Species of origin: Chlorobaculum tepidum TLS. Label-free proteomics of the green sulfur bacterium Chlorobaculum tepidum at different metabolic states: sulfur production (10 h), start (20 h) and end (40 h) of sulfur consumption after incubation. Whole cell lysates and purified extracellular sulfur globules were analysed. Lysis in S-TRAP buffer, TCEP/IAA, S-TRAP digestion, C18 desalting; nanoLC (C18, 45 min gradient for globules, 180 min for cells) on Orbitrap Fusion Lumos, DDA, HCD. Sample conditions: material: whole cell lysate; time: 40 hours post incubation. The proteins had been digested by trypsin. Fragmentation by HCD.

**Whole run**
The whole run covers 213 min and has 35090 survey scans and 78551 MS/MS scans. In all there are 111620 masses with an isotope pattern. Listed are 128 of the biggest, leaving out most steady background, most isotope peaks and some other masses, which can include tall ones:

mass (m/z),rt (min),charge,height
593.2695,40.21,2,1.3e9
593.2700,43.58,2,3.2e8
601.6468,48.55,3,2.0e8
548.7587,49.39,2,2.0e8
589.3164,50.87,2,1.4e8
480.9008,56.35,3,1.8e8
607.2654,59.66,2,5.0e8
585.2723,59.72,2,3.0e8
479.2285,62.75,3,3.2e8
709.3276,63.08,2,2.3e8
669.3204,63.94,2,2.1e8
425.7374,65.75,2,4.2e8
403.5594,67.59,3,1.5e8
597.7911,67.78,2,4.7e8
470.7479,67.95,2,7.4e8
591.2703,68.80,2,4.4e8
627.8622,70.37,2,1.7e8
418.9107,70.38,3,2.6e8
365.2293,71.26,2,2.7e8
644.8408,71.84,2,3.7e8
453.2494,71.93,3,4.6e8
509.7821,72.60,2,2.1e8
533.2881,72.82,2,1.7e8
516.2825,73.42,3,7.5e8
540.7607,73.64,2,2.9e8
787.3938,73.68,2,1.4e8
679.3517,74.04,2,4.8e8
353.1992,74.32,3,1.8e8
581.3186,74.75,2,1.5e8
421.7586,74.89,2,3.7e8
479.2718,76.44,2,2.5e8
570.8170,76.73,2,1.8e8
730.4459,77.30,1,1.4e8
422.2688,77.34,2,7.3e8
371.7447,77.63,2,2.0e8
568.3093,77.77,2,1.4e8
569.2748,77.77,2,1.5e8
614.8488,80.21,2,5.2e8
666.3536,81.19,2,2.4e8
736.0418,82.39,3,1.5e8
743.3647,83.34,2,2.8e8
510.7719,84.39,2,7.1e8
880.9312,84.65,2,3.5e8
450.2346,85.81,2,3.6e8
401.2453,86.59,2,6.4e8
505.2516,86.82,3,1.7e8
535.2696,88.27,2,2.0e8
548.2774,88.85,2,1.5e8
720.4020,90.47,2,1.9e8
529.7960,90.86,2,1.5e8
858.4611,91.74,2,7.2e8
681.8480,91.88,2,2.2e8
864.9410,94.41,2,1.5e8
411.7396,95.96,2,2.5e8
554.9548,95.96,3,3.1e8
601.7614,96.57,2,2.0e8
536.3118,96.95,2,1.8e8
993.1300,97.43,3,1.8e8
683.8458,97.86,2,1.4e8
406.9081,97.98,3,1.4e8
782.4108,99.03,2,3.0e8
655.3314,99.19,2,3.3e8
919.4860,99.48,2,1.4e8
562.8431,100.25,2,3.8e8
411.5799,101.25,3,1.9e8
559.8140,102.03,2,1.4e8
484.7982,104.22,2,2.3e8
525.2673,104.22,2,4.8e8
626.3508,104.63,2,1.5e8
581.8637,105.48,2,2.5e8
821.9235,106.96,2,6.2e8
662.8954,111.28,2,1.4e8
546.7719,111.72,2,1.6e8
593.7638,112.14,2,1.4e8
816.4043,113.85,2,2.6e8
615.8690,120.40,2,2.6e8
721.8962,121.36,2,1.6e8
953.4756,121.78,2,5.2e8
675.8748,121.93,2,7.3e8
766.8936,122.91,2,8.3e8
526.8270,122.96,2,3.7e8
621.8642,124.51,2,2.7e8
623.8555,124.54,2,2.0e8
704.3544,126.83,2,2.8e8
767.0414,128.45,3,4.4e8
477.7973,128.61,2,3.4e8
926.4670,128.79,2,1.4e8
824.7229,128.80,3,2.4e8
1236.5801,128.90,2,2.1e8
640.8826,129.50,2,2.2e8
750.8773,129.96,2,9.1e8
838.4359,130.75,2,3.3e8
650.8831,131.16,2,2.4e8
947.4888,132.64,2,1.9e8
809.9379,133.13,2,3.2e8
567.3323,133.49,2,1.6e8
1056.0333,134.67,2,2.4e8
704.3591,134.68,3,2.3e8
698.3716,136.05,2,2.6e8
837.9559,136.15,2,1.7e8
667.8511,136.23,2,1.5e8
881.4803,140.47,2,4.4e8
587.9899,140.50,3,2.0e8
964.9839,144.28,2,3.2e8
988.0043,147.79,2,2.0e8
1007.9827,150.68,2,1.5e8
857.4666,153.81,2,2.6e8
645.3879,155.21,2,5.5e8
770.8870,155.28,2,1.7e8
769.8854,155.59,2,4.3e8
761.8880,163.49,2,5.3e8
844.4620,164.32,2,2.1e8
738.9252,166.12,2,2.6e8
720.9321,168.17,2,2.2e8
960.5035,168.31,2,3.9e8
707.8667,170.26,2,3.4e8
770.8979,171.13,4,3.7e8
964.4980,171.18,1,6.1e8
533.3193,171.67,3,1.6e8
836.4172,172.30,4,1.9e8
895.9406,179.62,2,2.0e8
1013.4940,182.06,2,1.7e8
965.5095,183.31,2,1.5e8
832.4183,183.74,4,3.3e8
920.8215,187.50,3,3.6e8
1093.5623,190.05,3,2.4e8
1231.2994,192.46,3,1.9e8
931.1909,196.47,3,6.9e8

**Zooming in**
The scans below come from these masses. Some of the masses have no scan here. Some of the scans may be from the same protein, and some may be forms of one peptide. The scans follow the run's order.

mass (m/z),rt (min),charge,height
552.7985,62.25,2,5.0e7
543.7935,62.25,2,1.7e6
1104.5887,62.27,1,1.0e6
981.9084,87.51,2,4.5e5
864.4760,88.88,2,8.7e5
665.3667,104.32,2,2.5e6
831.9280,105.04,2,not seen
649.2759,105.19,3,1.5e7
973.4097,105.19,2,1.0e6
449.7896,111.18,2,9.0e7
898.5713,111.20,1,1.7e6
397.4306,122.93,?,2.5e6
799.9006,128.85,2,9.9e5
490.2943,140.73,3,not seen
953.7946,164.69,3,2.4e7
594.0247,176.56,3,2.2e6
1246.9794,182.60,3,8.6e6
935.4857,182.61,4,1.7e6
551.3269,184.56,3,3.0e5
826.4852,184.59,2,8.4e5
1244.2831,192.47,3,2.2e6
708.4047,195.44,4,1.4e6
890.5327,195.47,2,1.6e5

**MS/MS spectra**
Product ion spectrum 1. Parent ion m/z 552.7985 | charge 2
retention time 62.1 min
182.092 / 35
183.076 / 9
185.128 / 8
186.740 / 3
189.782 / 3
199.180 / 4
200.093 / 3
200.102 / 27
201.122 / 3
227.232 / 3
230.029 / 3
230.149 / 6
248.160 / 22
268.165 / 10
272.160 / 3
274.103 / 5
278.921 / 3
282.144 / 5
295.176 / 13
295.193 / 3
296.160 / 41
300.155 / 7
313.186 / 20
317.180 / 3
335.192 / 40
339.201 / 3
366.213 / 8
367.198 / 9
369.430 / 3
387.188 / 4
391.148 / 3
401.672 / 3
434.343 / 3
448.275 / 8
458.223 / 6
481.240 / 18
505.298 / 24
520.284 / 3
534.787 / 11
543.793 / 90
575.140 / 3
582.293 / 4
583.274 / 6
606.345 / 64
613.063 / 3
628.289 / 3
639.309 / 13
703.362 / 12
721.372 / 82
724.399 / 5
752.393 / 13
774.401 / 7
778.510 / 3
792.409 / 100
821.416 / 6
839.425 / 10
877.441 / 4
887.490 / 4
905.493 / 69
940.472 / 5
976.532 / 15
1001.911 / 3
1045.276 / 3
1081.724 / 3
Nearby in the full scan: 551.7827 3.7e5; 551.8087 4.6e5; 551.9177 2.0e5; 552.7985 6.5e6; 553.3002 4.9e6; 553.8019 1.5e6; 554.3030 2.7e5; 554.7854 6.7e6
First choice: QALADTGLSTK - high
Source protein: Alpha oxoglutarate ferredoxin oxidoreductase, alpha subunit (CT0163, Q8KG07)
Assignments: {"182.092": "b2-18", "183.076": "b2-17", "185.128": "internal AL", "200.102": "b2", "201.122": "internal LS", "230.149": "y2-18", "248.160": "y2", "272.160": "internal TGL", "274.103": "internal DTG", "295.176": "b3-18", "296.160": "b3-17", "300.155": "internal LAD", "313.186": "b3", "317.180": "y3-18", "335.192": "y3", "366.213": "b4-18", "367.198": "b4-17", "387.188": "internal DTGL", "448.275": "y4", "481.240": "b5-18", "505.298": "y5", "543.793": "precursor-18^2", "582.293": "b6-18", "583.274": "b6-17", "606.345": "y6", "639.309": "b7-18", "703.362": "y7-18", "721.372": "y7", "752.393": "b8-18", "774.401": "y8-18", "792.409": "y8", "839.425": "b9-18", "887.490": "y9-18", "905.493": "y9", "940.472": "b10-18", "976.532": "y10"}

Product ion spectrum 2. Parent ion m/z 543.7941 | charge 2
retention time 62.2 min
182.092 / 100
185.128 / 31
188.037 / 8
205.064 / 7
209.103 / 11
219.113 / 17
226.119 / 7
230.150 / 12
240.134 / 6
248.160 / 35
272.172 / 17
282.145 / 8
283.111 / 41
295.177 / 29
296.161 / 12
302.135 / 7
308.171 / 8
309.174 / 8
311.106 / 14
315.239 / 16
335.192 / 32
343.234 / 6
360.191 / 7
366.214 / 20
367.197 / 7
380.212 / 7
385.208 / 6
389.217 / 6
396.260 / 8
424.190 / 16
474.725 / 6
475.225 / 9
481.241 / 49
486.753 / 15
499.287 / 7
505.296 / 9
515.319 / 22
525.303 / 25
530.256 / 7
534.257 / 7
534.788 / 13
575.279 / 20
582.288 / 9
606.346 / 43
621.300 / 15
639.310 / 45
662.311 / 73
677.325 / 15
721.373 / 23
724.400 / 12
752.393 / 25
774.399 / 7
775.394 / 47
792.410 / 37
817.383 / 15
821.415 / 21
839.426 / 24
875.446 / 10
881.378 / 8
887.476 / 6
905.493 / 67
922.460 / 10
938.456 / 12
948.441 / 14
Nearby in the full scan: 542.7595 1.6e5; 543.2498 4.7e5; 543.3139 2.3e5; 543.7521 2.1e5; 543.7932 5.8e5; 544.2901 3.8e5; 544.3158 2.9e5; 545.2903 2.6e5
First choice: no peptide assigned

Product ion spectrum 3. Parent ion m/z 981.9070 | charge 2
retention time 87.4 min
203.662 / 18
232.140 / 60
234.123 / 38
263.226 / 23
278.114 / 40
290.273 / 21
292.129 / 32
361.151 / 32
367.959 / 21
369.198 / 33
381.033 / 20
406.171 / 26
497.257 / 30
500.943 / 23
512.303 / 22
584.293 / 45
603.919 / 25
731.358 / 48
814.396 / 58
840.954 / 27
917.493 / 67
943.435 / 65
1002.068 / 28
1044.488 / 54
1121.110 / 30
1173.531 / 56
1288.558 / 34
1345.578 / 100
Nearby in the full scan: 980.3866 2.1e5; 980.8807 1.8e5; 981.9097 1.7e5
First choice: AGYNFGDETEM[Oxidation]FSQHGR picked at isotope +1 - fairly high
Source protein: Alpha oxoglutarate ferredoxin oxidoreductase, alpha subunit (CT0163, Q8KG07)
Assignments: {"232.140": "y2", "292.129": "b3", "369.198": "y3", "406.171": "b4", "497.257": "y4", "584.293": "y5", "731.358": "y6", "814.396": "y7-64", "943.435": "y8-64", "1044.488": "y9-64", "1173.531": "y10-64", "1288.558": "y11-64", "1345.578": "y12-64"}

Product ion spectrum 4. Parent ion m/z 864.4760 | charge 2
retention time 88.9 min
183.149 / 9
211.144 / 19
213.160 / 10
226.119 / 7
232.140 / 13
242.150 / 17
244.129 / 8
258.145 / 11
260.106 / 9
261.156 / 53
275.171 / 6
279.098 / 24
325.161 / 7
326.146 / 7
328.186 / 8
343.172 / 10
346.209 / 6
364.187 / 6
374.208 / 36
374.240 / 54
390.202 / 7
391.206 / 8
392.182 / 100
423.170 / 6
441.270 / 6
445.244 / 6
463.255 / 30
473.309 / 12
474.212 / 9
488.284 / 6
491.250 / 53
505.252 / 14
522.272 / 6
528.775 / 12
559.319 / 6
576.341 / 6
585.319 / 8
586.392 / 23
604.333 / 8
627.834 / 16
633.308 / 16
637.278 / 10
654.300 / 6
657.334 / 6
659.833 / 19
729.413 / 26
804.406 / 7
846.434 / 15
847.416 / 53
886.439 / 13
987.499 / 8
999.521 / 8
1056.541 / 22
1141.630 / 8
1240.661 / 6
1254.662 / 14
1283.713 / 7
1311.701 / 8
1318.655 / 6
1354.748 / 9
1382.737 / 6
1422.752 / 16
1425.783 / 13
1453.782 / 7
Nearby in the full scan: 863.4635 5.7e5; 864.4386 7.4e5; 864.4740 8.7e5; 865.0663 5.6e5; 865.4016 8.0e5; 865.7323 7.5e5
First choice: RVTGNEASAIGLAAAAQK - high
Source protein: Alpha oxoglutarate ferredoxin oxidoreductase, alpha subunit (CT0163, Q8KG07)
Assignments: {"242.150": "internal AIG", "258.145": "y2-17", "275.171": "y2", "346.209": "y3", "488.284": "y5", "528.775": "b11^2", "559.319": "y6", "585.319": "b12^2", "657.334": "b6", "886.439": "b9", "999.521": "b10", "1056.541": "b11", "1240.661": "b13", "1283.713": "a14", "1311.701": "b14", "1354.748": "a15", "1382.737": "b15", "1425.783": "a16", "1453.782": "b16"}

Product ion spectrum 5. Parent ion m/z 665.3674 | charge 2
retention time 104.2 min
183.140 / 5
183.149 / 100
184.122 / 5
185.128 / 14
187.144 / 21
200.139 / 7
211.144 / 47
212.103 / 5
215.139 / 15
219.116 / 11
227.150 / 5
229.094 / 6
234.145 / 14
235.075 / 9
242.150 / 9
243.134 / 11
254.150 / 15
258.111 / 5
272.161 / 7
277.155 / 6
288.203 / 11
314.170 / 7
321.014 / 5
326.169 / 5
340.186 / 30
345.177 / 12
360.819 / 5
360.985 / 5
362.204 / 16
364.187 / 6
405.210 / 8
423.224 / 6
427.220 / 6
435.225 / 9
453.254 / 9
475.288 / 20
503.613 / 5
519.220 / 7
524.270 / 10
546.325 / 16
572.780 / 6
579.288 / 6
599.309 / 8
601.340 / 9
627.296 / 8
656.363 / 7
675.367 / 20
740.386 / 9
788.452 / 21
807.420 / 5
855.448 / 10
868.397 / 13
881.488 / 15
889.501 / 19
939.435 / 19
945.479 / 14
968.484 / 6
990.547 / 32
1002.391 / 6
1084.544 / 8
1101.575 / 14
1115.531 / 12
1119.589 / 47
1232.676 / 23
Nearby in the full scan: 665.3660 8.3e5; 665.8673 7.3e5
First choice: PLETTIEALQSK - high
Source protein: Alpha oxoglutarate ferredoxin oxidoreductase, alpha subunit (CT0163, Q8KG07)
Assignments: {"183.149": "a2", "185.128": "internal AL", "187.144": "internal TI-28", "211.144": "b2", "215.139": "internal TI", "234.145": "y2", "242.150": "internal LQ", "243.134": "internal LE", "314.170": "internal IEA", "340.186": "b3", "345.177": "y3-17", "362.204": "y3", "423.224": "b4-18", "475.288": "y4", "524.270": "b5-18", "546.325": "y5", "656.363": "precursor-18^2", "675.367": "y6", "788.452": "y7", "855.448": "b8", "889.501": "y8", "990.547": "y9", "1101.575": "y10-18", "1119.589": "y10", "1232.676": "y11"}

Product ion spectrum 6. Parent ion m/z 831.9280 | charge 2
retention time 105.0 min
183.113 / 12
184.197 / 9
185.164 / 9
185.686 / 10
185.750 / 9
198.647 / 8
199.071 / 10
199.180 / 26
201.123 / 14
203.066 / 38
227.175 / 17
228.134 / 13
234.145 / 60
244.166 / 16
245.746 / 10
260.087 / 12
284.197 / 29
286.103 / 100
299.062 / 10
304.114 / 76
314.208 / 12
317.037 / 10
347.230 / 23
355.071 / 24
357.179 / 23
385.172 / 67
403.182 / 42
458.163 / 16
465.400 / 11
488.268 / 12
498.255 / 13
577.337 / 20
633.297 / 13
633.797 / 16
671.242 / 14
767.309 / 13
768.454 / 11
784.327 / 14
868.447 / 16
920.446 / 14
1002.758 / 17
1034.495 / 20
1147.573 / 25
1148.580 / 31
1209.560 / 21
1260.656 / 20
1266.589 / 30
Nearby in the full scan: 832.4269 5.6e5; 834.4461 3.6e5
First choice: SDTVILNNNDMVISK - fairly high
Source protein: Alpha oxoglutarate ferredoxin oxidoreductase, alpha subunit (CT0163, Q8KG07)
Assignments: {"183.113": "internal TV-18", "199.180": "internal IL-28", "201.123": "internal TV", "203.066": "b2", "227.175": "internal IL", "228.134": "internal LN", "234.145": "y2", "286.103": "b3-18", "304.114": "b3", "314.208": "internal TVI", "347.230": "y3", "385.172": "b4-18", "403.182": "b4", "458.163": "internal NNND", "498.255": "b5-18", "577.337": "y5", "920.446": "y8", "1034.495": "y9", "1147.573": "y10", "1148.580": "y10 13C", "1260.656": "y11"}

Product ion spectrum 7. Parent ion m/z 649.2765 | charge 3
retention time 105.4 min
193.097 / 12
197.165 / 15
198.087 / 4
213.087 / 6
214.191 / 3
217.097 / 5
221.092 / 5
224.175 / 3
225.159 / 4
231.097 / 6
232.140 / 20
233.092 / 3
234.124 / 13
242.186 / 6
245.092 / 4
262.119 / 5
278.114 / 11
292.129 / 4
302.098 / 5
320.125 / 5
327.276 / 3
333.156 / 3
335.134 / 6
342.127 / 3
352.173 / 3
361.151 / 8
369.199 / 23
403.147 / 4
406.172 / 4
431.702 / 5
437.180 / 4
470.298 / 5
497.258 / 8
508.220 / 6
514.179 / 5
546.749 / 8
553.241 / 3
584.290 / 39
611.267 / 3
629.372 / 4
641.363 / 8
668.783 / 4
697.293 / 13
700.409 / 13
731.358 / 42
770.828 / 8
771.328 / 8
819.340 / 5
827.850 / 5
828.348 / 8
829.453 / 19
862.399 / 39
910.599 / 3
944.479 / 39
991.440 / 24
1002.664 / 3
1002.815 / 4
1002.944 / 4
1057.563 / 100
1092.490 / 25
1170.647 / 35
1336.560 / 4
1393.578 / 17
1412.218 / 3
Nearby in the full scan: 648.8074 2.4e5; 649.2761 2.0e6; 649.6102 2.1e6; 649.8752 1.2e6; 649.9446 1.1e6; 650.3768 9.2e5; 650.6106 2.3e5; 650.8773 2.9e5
First choice: AGYNFGDETEMFSQHGR - high
Source protein: Alpha oxoglutarate ferredoxin oxidoreductase, alpha subunit (CT0163, Q8KG07)
Assignments: {"193.097": "internal GY-28", "213.087": "internal ET-18", "221.092": "internal GY", "231.097": "internal ET", "232.140": "y2", "234.124": "internal NF-28", "262.119": "internal NF", "278.114": "internal YN", "292.129": "b3", "302.098": "internal GDE", "320.125": "internal FGD", "335.134": "internal GYN", "352.173": "y3-17", "369.199": "y3", "403.147": "internal GDET", "406.172": "b4", "431.702": "y7^2", "497.258": "y4", "546.749": "y9^2", "553.241": "b5", "584.290": "y5", "611.267": "y10^2", "668.783": "y11^2", "697.293": "y12^2", "731.358": "y6", "770.828": "y13^2", "771.328": "y13^2 13C", "819.340": "y14-17^2", "827.850": "y14^2", "828.348": "y14^2 13C", "862.399": "y7", "991.440": "y8", "1092.490": "y9", "1336.560": "y11", "1393.578": "y12"}
Another precursor seems to contribute: KILDEANNIIR (2+), giving b2 242.186, b4 470.298, y5 629.372, y6 700.409, y7 829.453, y8 944.479, y9 1057.563, y10 1170.647

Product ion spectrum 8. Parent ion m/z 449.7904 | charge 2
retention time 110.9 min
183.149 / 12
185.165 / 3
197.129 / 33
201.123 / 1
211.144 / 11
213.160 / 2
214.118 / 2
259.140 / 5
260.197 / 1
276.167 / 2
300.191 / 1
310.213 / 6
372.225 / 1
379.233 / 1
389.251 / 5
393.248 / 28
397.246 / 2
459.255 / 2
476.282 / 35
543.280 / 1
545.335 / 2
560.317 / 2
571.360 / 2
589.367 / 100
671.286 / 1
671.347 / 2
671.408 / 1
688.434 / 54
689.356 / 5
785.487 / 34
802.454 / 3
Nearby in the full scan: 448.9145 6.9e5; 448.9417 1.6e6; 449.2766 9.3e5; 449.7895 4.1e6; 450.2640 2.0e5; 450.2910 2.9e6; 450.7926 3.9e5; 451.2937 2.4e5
First choice: IPVISLTR - high
Source protein: Alpha oxoglutarate ferredoxin oxidoreductase, alpha subunit (CT0163, Q8KG07)
Assignments: {"183.149": "a2", "185.165": "internal VI-28", "197.129": "internal PV", "201.123": "internal IS", "211.144": "b2", "213.160": "internal VI", "259.140": "y2-17", "276.167": "y2", "300.191": "internal VIS", "310.213": "b3", "372.225": "y3-17", "389.251": "y3", "393.248": "y7^2", "397.246": "internal PVIS", "459.255": "y4-17", "476.282": "y4", "571.360": "y5-18", "589.367": "y5", "671.408": "y6-17", "688.434": "y6", "785.487": "y7"}

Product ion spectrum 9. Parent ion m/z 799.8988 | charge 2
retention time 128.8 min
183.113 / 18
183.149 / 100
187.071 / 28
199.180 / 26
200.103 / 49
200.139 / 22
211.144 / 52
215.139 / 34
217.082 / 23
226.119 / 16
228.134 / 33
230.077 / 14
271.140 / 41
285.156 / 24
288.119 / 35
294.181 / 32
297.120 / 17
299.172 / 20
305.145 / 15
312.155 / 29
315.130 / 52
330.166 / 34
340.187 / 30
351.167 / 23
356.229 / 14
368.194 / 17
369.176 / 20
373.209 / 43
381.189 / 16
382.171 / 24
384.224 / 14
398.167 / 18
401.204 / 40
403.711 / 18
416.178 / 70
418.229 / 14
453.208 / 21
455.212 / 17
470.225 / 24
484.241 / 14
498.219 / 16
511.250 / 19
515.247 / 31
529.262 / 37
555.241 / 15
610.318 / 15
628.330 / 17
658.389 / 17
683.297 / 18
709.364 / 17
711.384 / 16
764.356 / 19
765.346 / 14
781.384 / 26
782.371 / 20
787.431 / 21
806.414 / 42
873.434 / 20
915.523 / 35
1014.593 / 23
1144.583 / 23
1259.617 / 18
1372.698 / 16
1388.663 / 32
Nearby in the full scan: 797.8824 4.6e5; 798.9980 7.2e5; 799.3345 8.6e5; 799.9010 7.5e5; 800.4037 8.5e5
First choice: PLEDGTLTDYTVFK - low
Source protein: Alpha oxoglutarate ferredoxin oxidoreductase, alpha subunit (CT0163, Q8KG07), if the peptide is right
Assignments: {"183.149": "a2", "211.144": "b2", "294.181": "y2", "340.187": "b3", "455.212": "b4", "873.434": "y7", "1144.583": "y10", "1259.617": "y11", "1388.663": "y12"}

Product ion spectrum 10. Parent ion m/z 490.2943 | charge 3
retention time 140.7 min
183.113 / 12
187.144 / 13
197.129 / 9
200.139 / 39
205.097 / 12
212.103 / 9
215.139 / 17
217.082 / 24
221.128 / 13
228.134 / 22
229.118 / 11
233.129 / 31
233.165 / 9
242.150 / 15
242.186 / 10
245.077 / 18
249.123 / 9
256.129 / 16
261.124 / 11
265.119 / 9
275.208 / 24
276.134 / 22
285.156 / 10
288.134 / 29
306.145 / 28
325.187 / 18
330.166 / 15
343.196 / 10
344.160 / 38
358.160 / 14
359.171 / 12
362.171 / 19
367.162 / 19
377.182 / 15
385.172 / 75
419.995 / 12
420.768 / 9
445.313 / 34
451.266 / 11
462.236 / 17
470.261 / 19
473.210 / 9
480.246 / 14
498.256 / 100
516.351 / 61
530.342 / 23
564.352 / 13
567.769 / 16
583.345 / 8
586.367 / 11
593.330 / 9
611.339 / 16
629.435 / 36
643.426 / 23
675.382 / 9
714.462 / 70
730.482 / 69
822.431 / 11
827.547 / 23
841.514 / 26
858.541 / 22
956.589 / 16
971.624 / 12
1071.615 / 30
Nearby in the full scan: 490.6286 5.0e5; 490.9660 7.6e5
First choice: PASEILQTLAGLKK - high
Source protein: Alpha oxoglutarate ferredoxin oxidoreductase, alpha subunit (CT0163, Q8KG07)
Assignments: {"187.144": "internal TL-28", "197.129": "internal TL-18", "215.139": "internal TL", "217.082": "internal SE", "228.134": "a3", "242.150": "internal LQ", "242.186": "internal LK", "256.129": "b3", "275.208": "y2", "325.187": "internal LQT-18", "330.166": "internal SEI", "343.196": "internal LQT", "367.162": "b4-18", "385.172": "b4", "420.768": "y8-18^2", "445.313": "y4", "470.261": "a5", "480.246": "b5-18", "498.256": "b5", "516.351": "y5", "583.345": "a6", "593.330": "b6-18", "611.339": "b6", "629.435": "y6", "730.482": "y7", "822.431": "b8-18", "841.514": "y8-17", "858.541": "y8", "971.624": "y9"}

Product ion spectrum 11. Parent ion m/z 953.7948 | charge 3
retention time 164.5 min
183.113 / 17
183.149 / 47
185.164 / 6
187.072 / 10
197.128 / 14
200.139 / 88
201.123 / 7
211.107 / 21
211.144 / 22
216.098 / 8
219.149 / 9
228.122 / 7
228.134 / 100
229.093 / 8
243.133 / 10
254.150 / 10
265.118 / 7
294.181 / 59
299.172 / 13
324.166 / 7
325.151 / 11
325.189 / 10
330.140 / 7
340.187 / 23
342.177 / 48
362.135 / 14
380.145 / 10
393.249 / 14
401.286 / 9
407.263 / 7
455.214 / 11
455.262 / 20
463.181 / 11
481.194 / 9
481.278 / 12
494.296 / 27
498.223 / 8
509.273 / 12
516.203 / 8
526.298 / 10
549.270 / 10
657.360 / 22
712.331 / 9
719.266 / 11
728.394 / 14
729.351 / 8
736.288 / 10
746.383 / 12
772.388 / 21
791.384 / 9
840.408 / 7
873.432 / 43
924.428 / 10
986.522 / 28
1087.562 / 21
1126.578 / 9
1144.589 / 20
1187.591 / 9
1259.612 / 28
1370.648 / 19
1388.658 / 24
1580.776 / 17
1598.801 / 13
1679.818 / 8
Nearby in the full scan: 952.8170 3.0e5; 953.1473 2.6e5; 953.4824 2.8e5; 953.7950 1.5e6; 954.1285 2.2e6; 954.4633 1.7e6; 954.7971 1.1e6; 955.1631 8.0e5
First choice: NLNLAGYGETNNPLEDGTLTDYTVFK - high
Source protein: Alpha oxoglutarate ferredoxin oxidoreductase, alpha subunit (CT0163, Q8KG07)
Assignments: {"183.113": "internal TV-18", "183.149": "internal PL-28", "187.072": "internal GE", "197.128": "y3^2", "200.139": "a2", "201.123": "internal TV", "211.107": "b2-17", "211.144": "internal PL", "216.098": "internal TN", "228.134": "b2", "229.093": "internal NN", "243.133": "internal LE", "265.118": "internal YT", "294.181": "y2", "299.172": "internal NLA", "324.166": "b3-18", "325.151": "b3-17", "325.189": "internal NPL", "330.140": "internal TNN", "340.187": "internal PLE", "342.177": "b3", "362.135": "internal TDY-18", "380.145": "internal TDY", "393.249": "y3", "455.214": "internal PLED", "455.262": "b4", "481.194": "internal TDYT", "494.296": "y4", "509.273": "b5-17", "526.298": "b5", "657.360": "y5", "729.351": "b7-17", "746.383": "b7", "772.388": "y6", "791.384": "y14-17^2", "873.432": "y7", "986.522": "y8", "1087.562": "y9", "1126.578": "y10-18", "1144.589": "y10", "1259.612": "y11", "1370.648": "y12-18", "1388.658": "y12", "1580.776": "y14-18", "1598.801": "y14"}

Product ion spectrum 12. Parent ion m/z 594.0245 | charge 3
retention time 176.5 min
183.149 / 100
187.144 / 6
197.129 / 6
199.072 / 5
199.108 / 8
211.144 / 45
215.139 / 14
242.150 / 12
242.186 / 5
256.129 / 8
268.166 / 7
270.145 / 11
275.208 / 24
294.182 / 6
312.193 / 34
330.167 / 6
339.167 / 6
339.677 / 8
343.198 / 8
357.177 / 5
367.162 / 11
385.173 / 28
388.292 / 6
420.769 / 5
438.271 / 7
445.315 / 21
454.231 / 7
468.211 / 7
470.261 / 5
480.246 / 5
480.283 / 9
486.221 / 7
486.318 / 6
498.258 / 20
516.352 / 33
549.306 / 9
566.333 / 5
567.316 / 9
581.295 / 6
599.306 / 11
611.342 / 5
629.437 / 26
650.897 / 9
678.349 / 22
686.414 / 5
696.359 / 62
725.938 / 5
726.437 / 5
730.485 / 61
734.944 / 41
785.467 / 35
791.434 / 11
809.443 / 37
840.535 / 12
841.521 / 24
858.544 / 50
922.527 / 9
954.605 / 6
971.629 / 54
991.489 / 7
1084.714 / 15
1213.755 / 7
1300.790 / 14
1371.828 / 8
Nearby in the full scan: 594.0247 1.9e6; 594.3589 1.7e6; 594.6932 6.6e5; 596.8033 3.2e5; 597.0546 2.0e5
Against scan 10, the neutral mass is about 311.19 Da heavier. The peaks in common include scan 10's y2, y4, y5, y6, y7, y8 and y9. Moved by the same mass: scan 10's b3 to 567.316 (b6 here), b4 to 696.359 (b7 here), b5 to 809.443 (b8 here), b6 to 922.527 (b9 here).
First choice: PITPASEILQTLAGLKK - high
Source protein: Alpha oxoglutarate ferredoxin oxidoreductase, alpha subunit (CT0163, Q8KG07)
Assignments: {"183.149": "a2", "187.144": "internal IT-28", "197.129": "internal IT-18", "199.108": "internal TP", "211.144": "b2", "215.139": "internal IT", "242.150": "internal LQ", "242.186": "internal LK", "256.129": "internal PAS", "270.145": "internal TPA", "275.208": "y2", "294.182": "b3-18", "312.193": "b3", "330.167": "internal SEI", "343.198": "internal LQT", "357.177": "internal TPAS", "385.173": "internal PASE", "388.292": "y3", "420.769": "y8-18^2", "445.315": "y4", "480.283": "b5", "486.318": "y9^2", "498.258": "internal PASEI", "516.352": "y5", "549.306": "b6-18", "567.316": "b6", "611.342": "internal PASEIL", "629.437": "y6", "650.897": "y12^2", "678.349": "b7-18", "686.414": "y13^2", "696.359": "b7", "725.938": "y14-18^2", "726.437": "y14-18^2 13C", "730.485": "y7", "734.944": "y14^2", "785.467": "y15^2", "791.434": "b8-18", "809.443": "b8", "840.535": "y8-18", "841.521": "y8-17", "858.544": "y8", "922.527": "b9", "954.605": "y9-17", "971.629": "y9", "1084.714": "y10", "1213.755": "y11", "1300.790": "y12", "1371.828": "y13"}

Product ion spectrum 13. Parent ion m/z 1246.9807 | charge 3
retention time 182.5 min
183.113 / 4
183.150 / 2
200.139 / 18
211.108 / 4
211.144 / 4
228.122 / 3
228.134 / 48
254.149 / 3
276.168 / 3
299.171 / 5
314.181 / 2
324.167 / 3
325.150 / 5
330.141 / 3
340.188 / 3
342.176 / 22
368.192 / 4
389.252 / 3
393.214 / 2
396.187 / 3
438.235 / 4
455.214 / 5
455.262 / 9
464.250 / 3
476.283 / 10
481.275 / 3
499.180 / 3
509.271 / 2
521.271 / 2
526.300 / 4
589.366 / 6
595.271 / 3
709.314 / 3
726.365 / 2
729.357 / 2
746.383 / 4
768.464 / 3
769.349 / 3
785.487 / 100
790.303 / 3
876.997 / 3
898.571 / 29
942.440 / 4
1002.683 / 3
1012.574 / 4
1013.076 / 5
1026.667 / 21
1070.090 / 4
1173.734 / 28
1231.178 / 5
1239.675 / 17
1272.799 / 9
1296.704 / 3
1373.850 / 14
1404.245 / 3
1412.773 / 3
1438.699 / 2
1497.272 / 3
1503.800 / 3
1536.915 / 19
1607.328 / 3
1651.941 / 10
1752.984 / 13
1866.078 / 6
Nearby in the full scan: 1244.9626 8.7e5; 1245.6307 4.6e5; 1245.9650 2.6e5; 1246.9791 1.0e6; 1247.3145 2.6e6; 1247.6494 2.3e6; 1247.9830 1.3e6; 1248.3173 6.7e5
Against scan 11, the neutral mass is about 879.56 Da heavier. Shared peaks include that scan's b2, b3, b4, b5 and b7. Shifted by that mass: scan 11's y2 to 1173.734 (y10 here), y3 to 1272.799 (y11 here), y4 to 1373.850 (y12 here), y5 to 1536.915 (y13 here), y6 to 1651.941 (y14 here).
First choice: NLNLAGYGETNNPLEDGTLTDYTVFKIPVISLTR - high
Source protein: Alpha oxoglutarate ferredoxin oxidoreductase, alpha subunit (CT0163, Q8KG07)
Assignments: {"183.150": "internal PL-28", "200.139": "a2", "211.108": "b2-17", "211.144": "internal PL", "228.134": "b2", "276.168": "y2", "299.171": "internal NLA", "314.181": "a3", "324.167": "b3-18", "325.150": "b3-17", "330.141": "internal TNN", "340.188": "internal PLE", "342.176": "b3", "389.252": "y3", "438.235": "b4-17", "455.214": "internal PLED", "455.262": "b4", "476.283": "y4", "509.271": "b5-17", "526.300": "b5", "589.366": "y5", "729.357": "b7-17", "746.383": "b7", "768.464": "y7-17", "785.487": "y7", "876.997": "y15^2", "898.571": "y8", "1012.574": "y18^2", "1013.076": "y18^2 13C", "1026.667": "y9", "1070.090": "y19^2", "1173.734": "y10", "1239.675": "y22^2", "1272.799": "y11", "1296.704": "y23^2", "1373.850": "y12", "1404.245": "y25^2", "1497.272": "y27^2", "1536.915": "y13", "1607.328": "y29^2", "1651.941": "y14", "1752.984": "y15", "1866.078": "y16"}

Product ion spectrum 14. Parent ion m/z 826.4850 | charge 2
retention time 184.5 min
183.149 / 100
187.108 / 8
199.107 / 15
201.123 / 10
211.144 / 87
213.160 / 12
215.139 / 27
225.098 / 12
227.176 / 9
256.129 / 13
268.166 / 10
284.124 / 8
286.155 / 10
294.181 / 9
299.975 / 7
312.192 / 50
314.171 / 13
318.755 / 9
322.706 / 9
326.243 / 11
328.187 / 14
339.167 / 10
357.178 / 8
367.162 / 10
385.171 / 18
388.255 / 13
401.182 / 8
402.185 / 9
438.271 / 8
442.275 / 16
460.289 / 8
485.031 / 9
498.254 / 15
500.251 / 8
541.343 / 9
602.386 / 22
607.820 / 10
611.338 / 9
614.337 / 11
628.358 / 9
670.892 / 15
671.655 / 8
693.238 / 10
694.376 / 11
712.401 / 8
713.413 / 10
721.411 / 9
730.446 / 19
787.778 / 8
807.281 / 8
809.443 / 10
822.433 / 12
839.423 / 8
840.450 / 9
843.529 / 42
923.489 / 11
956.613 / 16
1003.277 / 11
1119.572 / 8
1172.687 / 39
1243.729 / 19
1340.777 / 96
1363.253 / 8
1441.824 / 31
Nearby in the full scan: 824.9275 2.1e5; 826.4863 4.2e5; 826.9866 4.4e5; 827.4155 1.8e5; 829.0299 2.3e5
Relative to scan 12, the neutral mass is about 128.10 Da lighter. Recurring here: that scan's b2, b3 and b8. Shifted by that mass: scan 12's y5 to 388.255 (y4 here), y7 to 602.386 (y6 here), y8 to 730.446 (y7 here), y9 to 843.529 (y8 here), y10 to 956.613 (y9 here).
First choice: PITPASEILQTLAGLK - high
Source protein: Alpha oxoglutarate ferredoxin oxidoreductase, alpha subunit (CT0163, Q8KG07)
Assignments: {"183.149": "a2", "199.107": "internal TP", "211.144": "b2", "215.139": "internal IT", "227.176": "internal IL", "256.129": "internal PAS", "294.181": "b3-18", "312.192": "b3", "357.178": "internal TPAS", "385.171": "internal PASE", "388.255": "y4", "498.254": "internal PASEI", "602.386": "y6", "611.338": "internal PASEIL", "670.892": "y13^2", "713.413": "y7-17", "721.411": "y14^2", "730.446": "y7", "809.443": "b8", "843.529": "y8", "956.613": "y9", "1172.687": "y11", "1243.729": "y12", "1340.777": "y13", "1441.824": "y14"}

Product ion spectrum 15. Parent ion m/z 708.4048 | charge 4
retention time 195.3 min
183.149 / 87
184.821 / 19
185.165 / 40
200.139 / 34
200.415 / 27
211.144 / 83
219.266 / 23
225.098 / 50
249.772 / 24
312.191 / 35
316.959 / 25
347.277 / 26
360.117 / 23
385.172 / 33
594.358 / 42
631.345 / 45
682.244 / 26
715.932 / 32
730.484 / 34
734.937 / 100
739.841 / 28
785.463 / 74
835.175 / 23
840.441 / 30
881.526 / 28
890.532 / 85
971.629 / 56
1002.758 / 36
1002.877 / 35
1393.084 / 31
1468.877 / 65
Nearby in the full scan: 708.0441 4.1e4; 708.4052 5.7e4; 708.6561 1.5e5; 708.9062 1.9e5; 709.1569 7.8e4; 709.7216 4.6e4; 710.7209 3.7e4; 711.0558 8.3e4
Compared with scan 12, this peptide measures about 1050.54 Da heavier. The peaks in common include scan 12's y7, y9, y14^2 and y15^2.
First choice: AGLELFLGSYPITPASEILQTLAGLKK - low
Source protein: Alpha oxoglutarate ferredoxin oxidoreductase, alpha subunit (CT0163, Q8KG07), if the peptide is right
Assignments: {"312.191": "internal PIT", "385.172": "internal PASE", "631.345": "b6", "730.484": "y7", "734.937": "y14^2", "785.463": "y15^2", "881.526": "y17-18^2", "890.532": "y17^2", "971.629": "y9", "1468.877": "y14"}

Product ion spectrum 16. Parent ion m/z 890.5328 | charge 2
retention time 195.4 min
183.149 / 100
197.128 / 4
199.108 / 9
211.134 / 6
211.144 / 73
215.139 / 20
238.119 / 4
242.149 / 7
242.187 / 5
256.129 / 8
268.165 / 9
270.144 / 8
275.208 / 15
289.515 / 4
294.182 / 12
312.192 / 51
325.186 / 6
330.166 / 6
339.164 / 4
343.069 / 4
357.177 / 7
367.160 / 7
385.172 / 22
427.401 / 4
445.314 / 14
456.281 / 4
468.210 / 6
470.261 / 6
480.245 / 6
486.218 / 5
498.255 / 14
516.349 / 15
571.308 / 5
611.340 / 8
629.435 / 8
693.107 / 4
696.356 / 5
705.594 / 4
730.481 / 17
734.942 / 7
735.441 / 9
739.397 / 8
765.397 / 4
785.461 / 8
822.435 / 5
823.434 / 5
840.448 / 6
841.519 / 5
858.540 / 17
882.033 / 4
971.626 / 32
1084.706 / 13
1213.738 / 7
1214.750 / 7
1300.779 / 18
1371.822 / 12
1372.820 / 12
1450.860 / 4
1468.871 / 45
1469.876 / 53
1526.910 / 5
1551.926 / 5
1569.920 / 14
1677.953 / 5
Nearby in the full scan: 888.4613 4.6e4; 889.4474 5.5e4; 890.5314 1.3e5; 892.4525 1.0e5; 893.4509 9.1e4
The same neutral mass as scan 12, in a different charge state, but 19 min later. Recurring here: that scan's y7, y8, y9, y10, y12, y13, y14^2 and y15^2.
First choice: PITPASEILQTLAGLKK - high
Source protein: Alpha oxoglutarate ferredoxin oxidoreductase, alpha subunit (CT0163, Q8KG07)
Assignments: {"183.149": "a2", "197.128": "internal IT-18", "199.108": "internal TP", "211.144": "b2", "215.139": "internal IT", "238.119": "internal PAS-18", "242.149": "internal LQ", "242.187": "internal LK", "256.129": "internal PAS", "270.144": "internal TPA", "275.208": "y2", "294.182": "b3-18", "312.192": "b3", "330.166": "internal SEI", "357.177": "internal TPAS", "385.172": "internal PASE", "445.314": "y4", "456.281": "internal ILQT", "498.255": "internal PASEI", "516.349": "y5", "611.340": "internal PASEIL", "629.435": "y6", "696.356": "b7", "730.481": "y7", "734.942": "y14^2", "735.441": "y14^2 13C", "785.461": "y15^2", "841.519": "y8-17", "858.540": "y8", "971.626": "y9", "1084.706": "y10", "1300.779": "y12", "1371.822": "y13", "1372.820": "y13 13C", "1450.860": "y14-18", "1468.871": "y14", "1469.876": "y14 13C", "1569.920": "y15"}

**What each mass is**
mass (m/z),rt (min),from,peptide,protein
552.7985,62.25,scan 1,QALADTGLSTK,"Alpha oxoglutarate ferredoxin oxidoreductase, alpha subunit (Q8KG07)"
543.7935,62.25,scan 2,unlabelled,-
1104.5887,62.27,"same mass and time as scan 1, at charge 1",QALADTGLSTK,"Alpha oxoglutarate ferredoxin oxidoreductase, alpha subunit (Q8KG07)"
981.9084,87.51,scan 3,AGYNFGDETEM[Oxidation]FSQHGR picked at isotope +1,"Alpha oxoglutarate ferredoxin oxidoreductase, alpha subunit (Q8KG07)"
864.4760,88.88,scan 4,RVTGNEASAIGLAAAAQK,"Alpha oxoglutarate ferredoxin oxidoreductase, alpha subunit (Q8KG07)"
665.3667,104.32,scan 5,PLETTIEALQSK,"Alpha oxoglutarate ferredoxin oxidoreductase, alpha subunit (Q8KG07)"
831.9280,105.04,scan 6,SDTVILNNNDMVISK,"Alpha oxoglutarate ferredoxin oxidoreductase, alpha subunit (Q8KG07)"
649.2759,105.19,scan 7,AGYNFGDETEMFSQHGR,"Alpha oxoglutarate ferredoxin oxidoreductase, alpha subunit (Q8KG07)"
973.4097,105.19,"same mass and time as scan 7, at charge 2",AGYNFGDETEMFSQHGR,"Alpha oxoglutarate ferredoxin oxidoreductase, alpha subunit (Q8KG07)"
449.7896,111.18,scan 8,IPVISLTR,"Alpha oxoglutarate ferredoxin oxidoreductase, alpha subunit (Q8KG07)"
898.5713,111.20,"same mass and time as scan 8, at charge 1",IPVISLTR,"Alpha oxoglutarate ferredoxin oxidoreductase, alpha subunit (Q8KG07)"
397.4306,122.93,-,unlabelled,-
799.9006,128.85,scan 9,PLEDGTLTDYTVFK (uncertain),"Alpha oxoglutarate ferredoxin oxidoreductase, alpha subunit (Q8KG07), if the peptide is right"
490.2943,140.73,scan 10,PASEILQTLAGLKK,"Alpha oxoglutarate ferredoxin oxidoreductase, alpha subunit (Q8KG07)"
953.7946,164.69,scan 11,NLNLAGYGETNNPLEDGTLTDYTVFK,"Alpha oxoglutarate ferredoxin oxidoreductase, alpha subunit (Q8KG07)"
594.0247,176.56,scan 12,PITPASEILQTLAGLKK,"Alpha oxoglutarate ferredoxin oxidoreductase, alpha subunit (Q8KG07)"
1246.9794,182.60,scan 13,NLNLAGYGETNNPLEDGTLTDYTVFKIPVISLTR,"Alpha oxoglutarate ferredoxin oxidoreductase, alpha subunit (Q8KG07)"
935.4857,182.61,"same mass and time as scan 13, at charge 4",NLNLAGYGETNNPLEDGTLTDYTVFKIPVISLTR,"Alpha oxoglutarate ferredoxin oxidoreductase, alpha subunit (Q8KG07)"
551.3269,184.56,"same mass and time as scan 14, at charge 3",PITPASEILQTLAGLK,"Alpha oxoglutarate ferredoxin oxidoreductase, alpha subunit (Q8KG07)"
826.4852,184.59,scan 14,PITPASEILQTLAGLK,"Alpha oxoglutarate ferredoxin oxidoreductase, alpha subunit (Q8KG07)"
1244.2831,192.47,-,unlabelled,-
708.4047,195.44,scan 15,AGLELFLGSYPITPASEILQTLAGLKK (uncertain),"Alpha oxoglutarate ferredoxin oxidoreductase, alpha subunit (Q8KG07), if the peptide is right"
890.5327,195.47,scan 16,PITPASEILQTLAGLKK,"Alpha oxoglutarate ferredoxin oxidoreductase, alpha subunit (Q8KG07)"

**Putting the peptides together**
- Scans 1, 3, 4, 5, 6, 7, 8, 10, 11, 12, 13, 14 and 16: 11 peptides of Alpha oxoglutarate ferredoxin oxidoreductase, alpha subunit (CT0163, Q8KG07). These scans cover residues 2-16, 123-167, 188-199, 216-232, 247-264 and 275-291 of its 627 residues. Scans 9 and 15 may belong here too.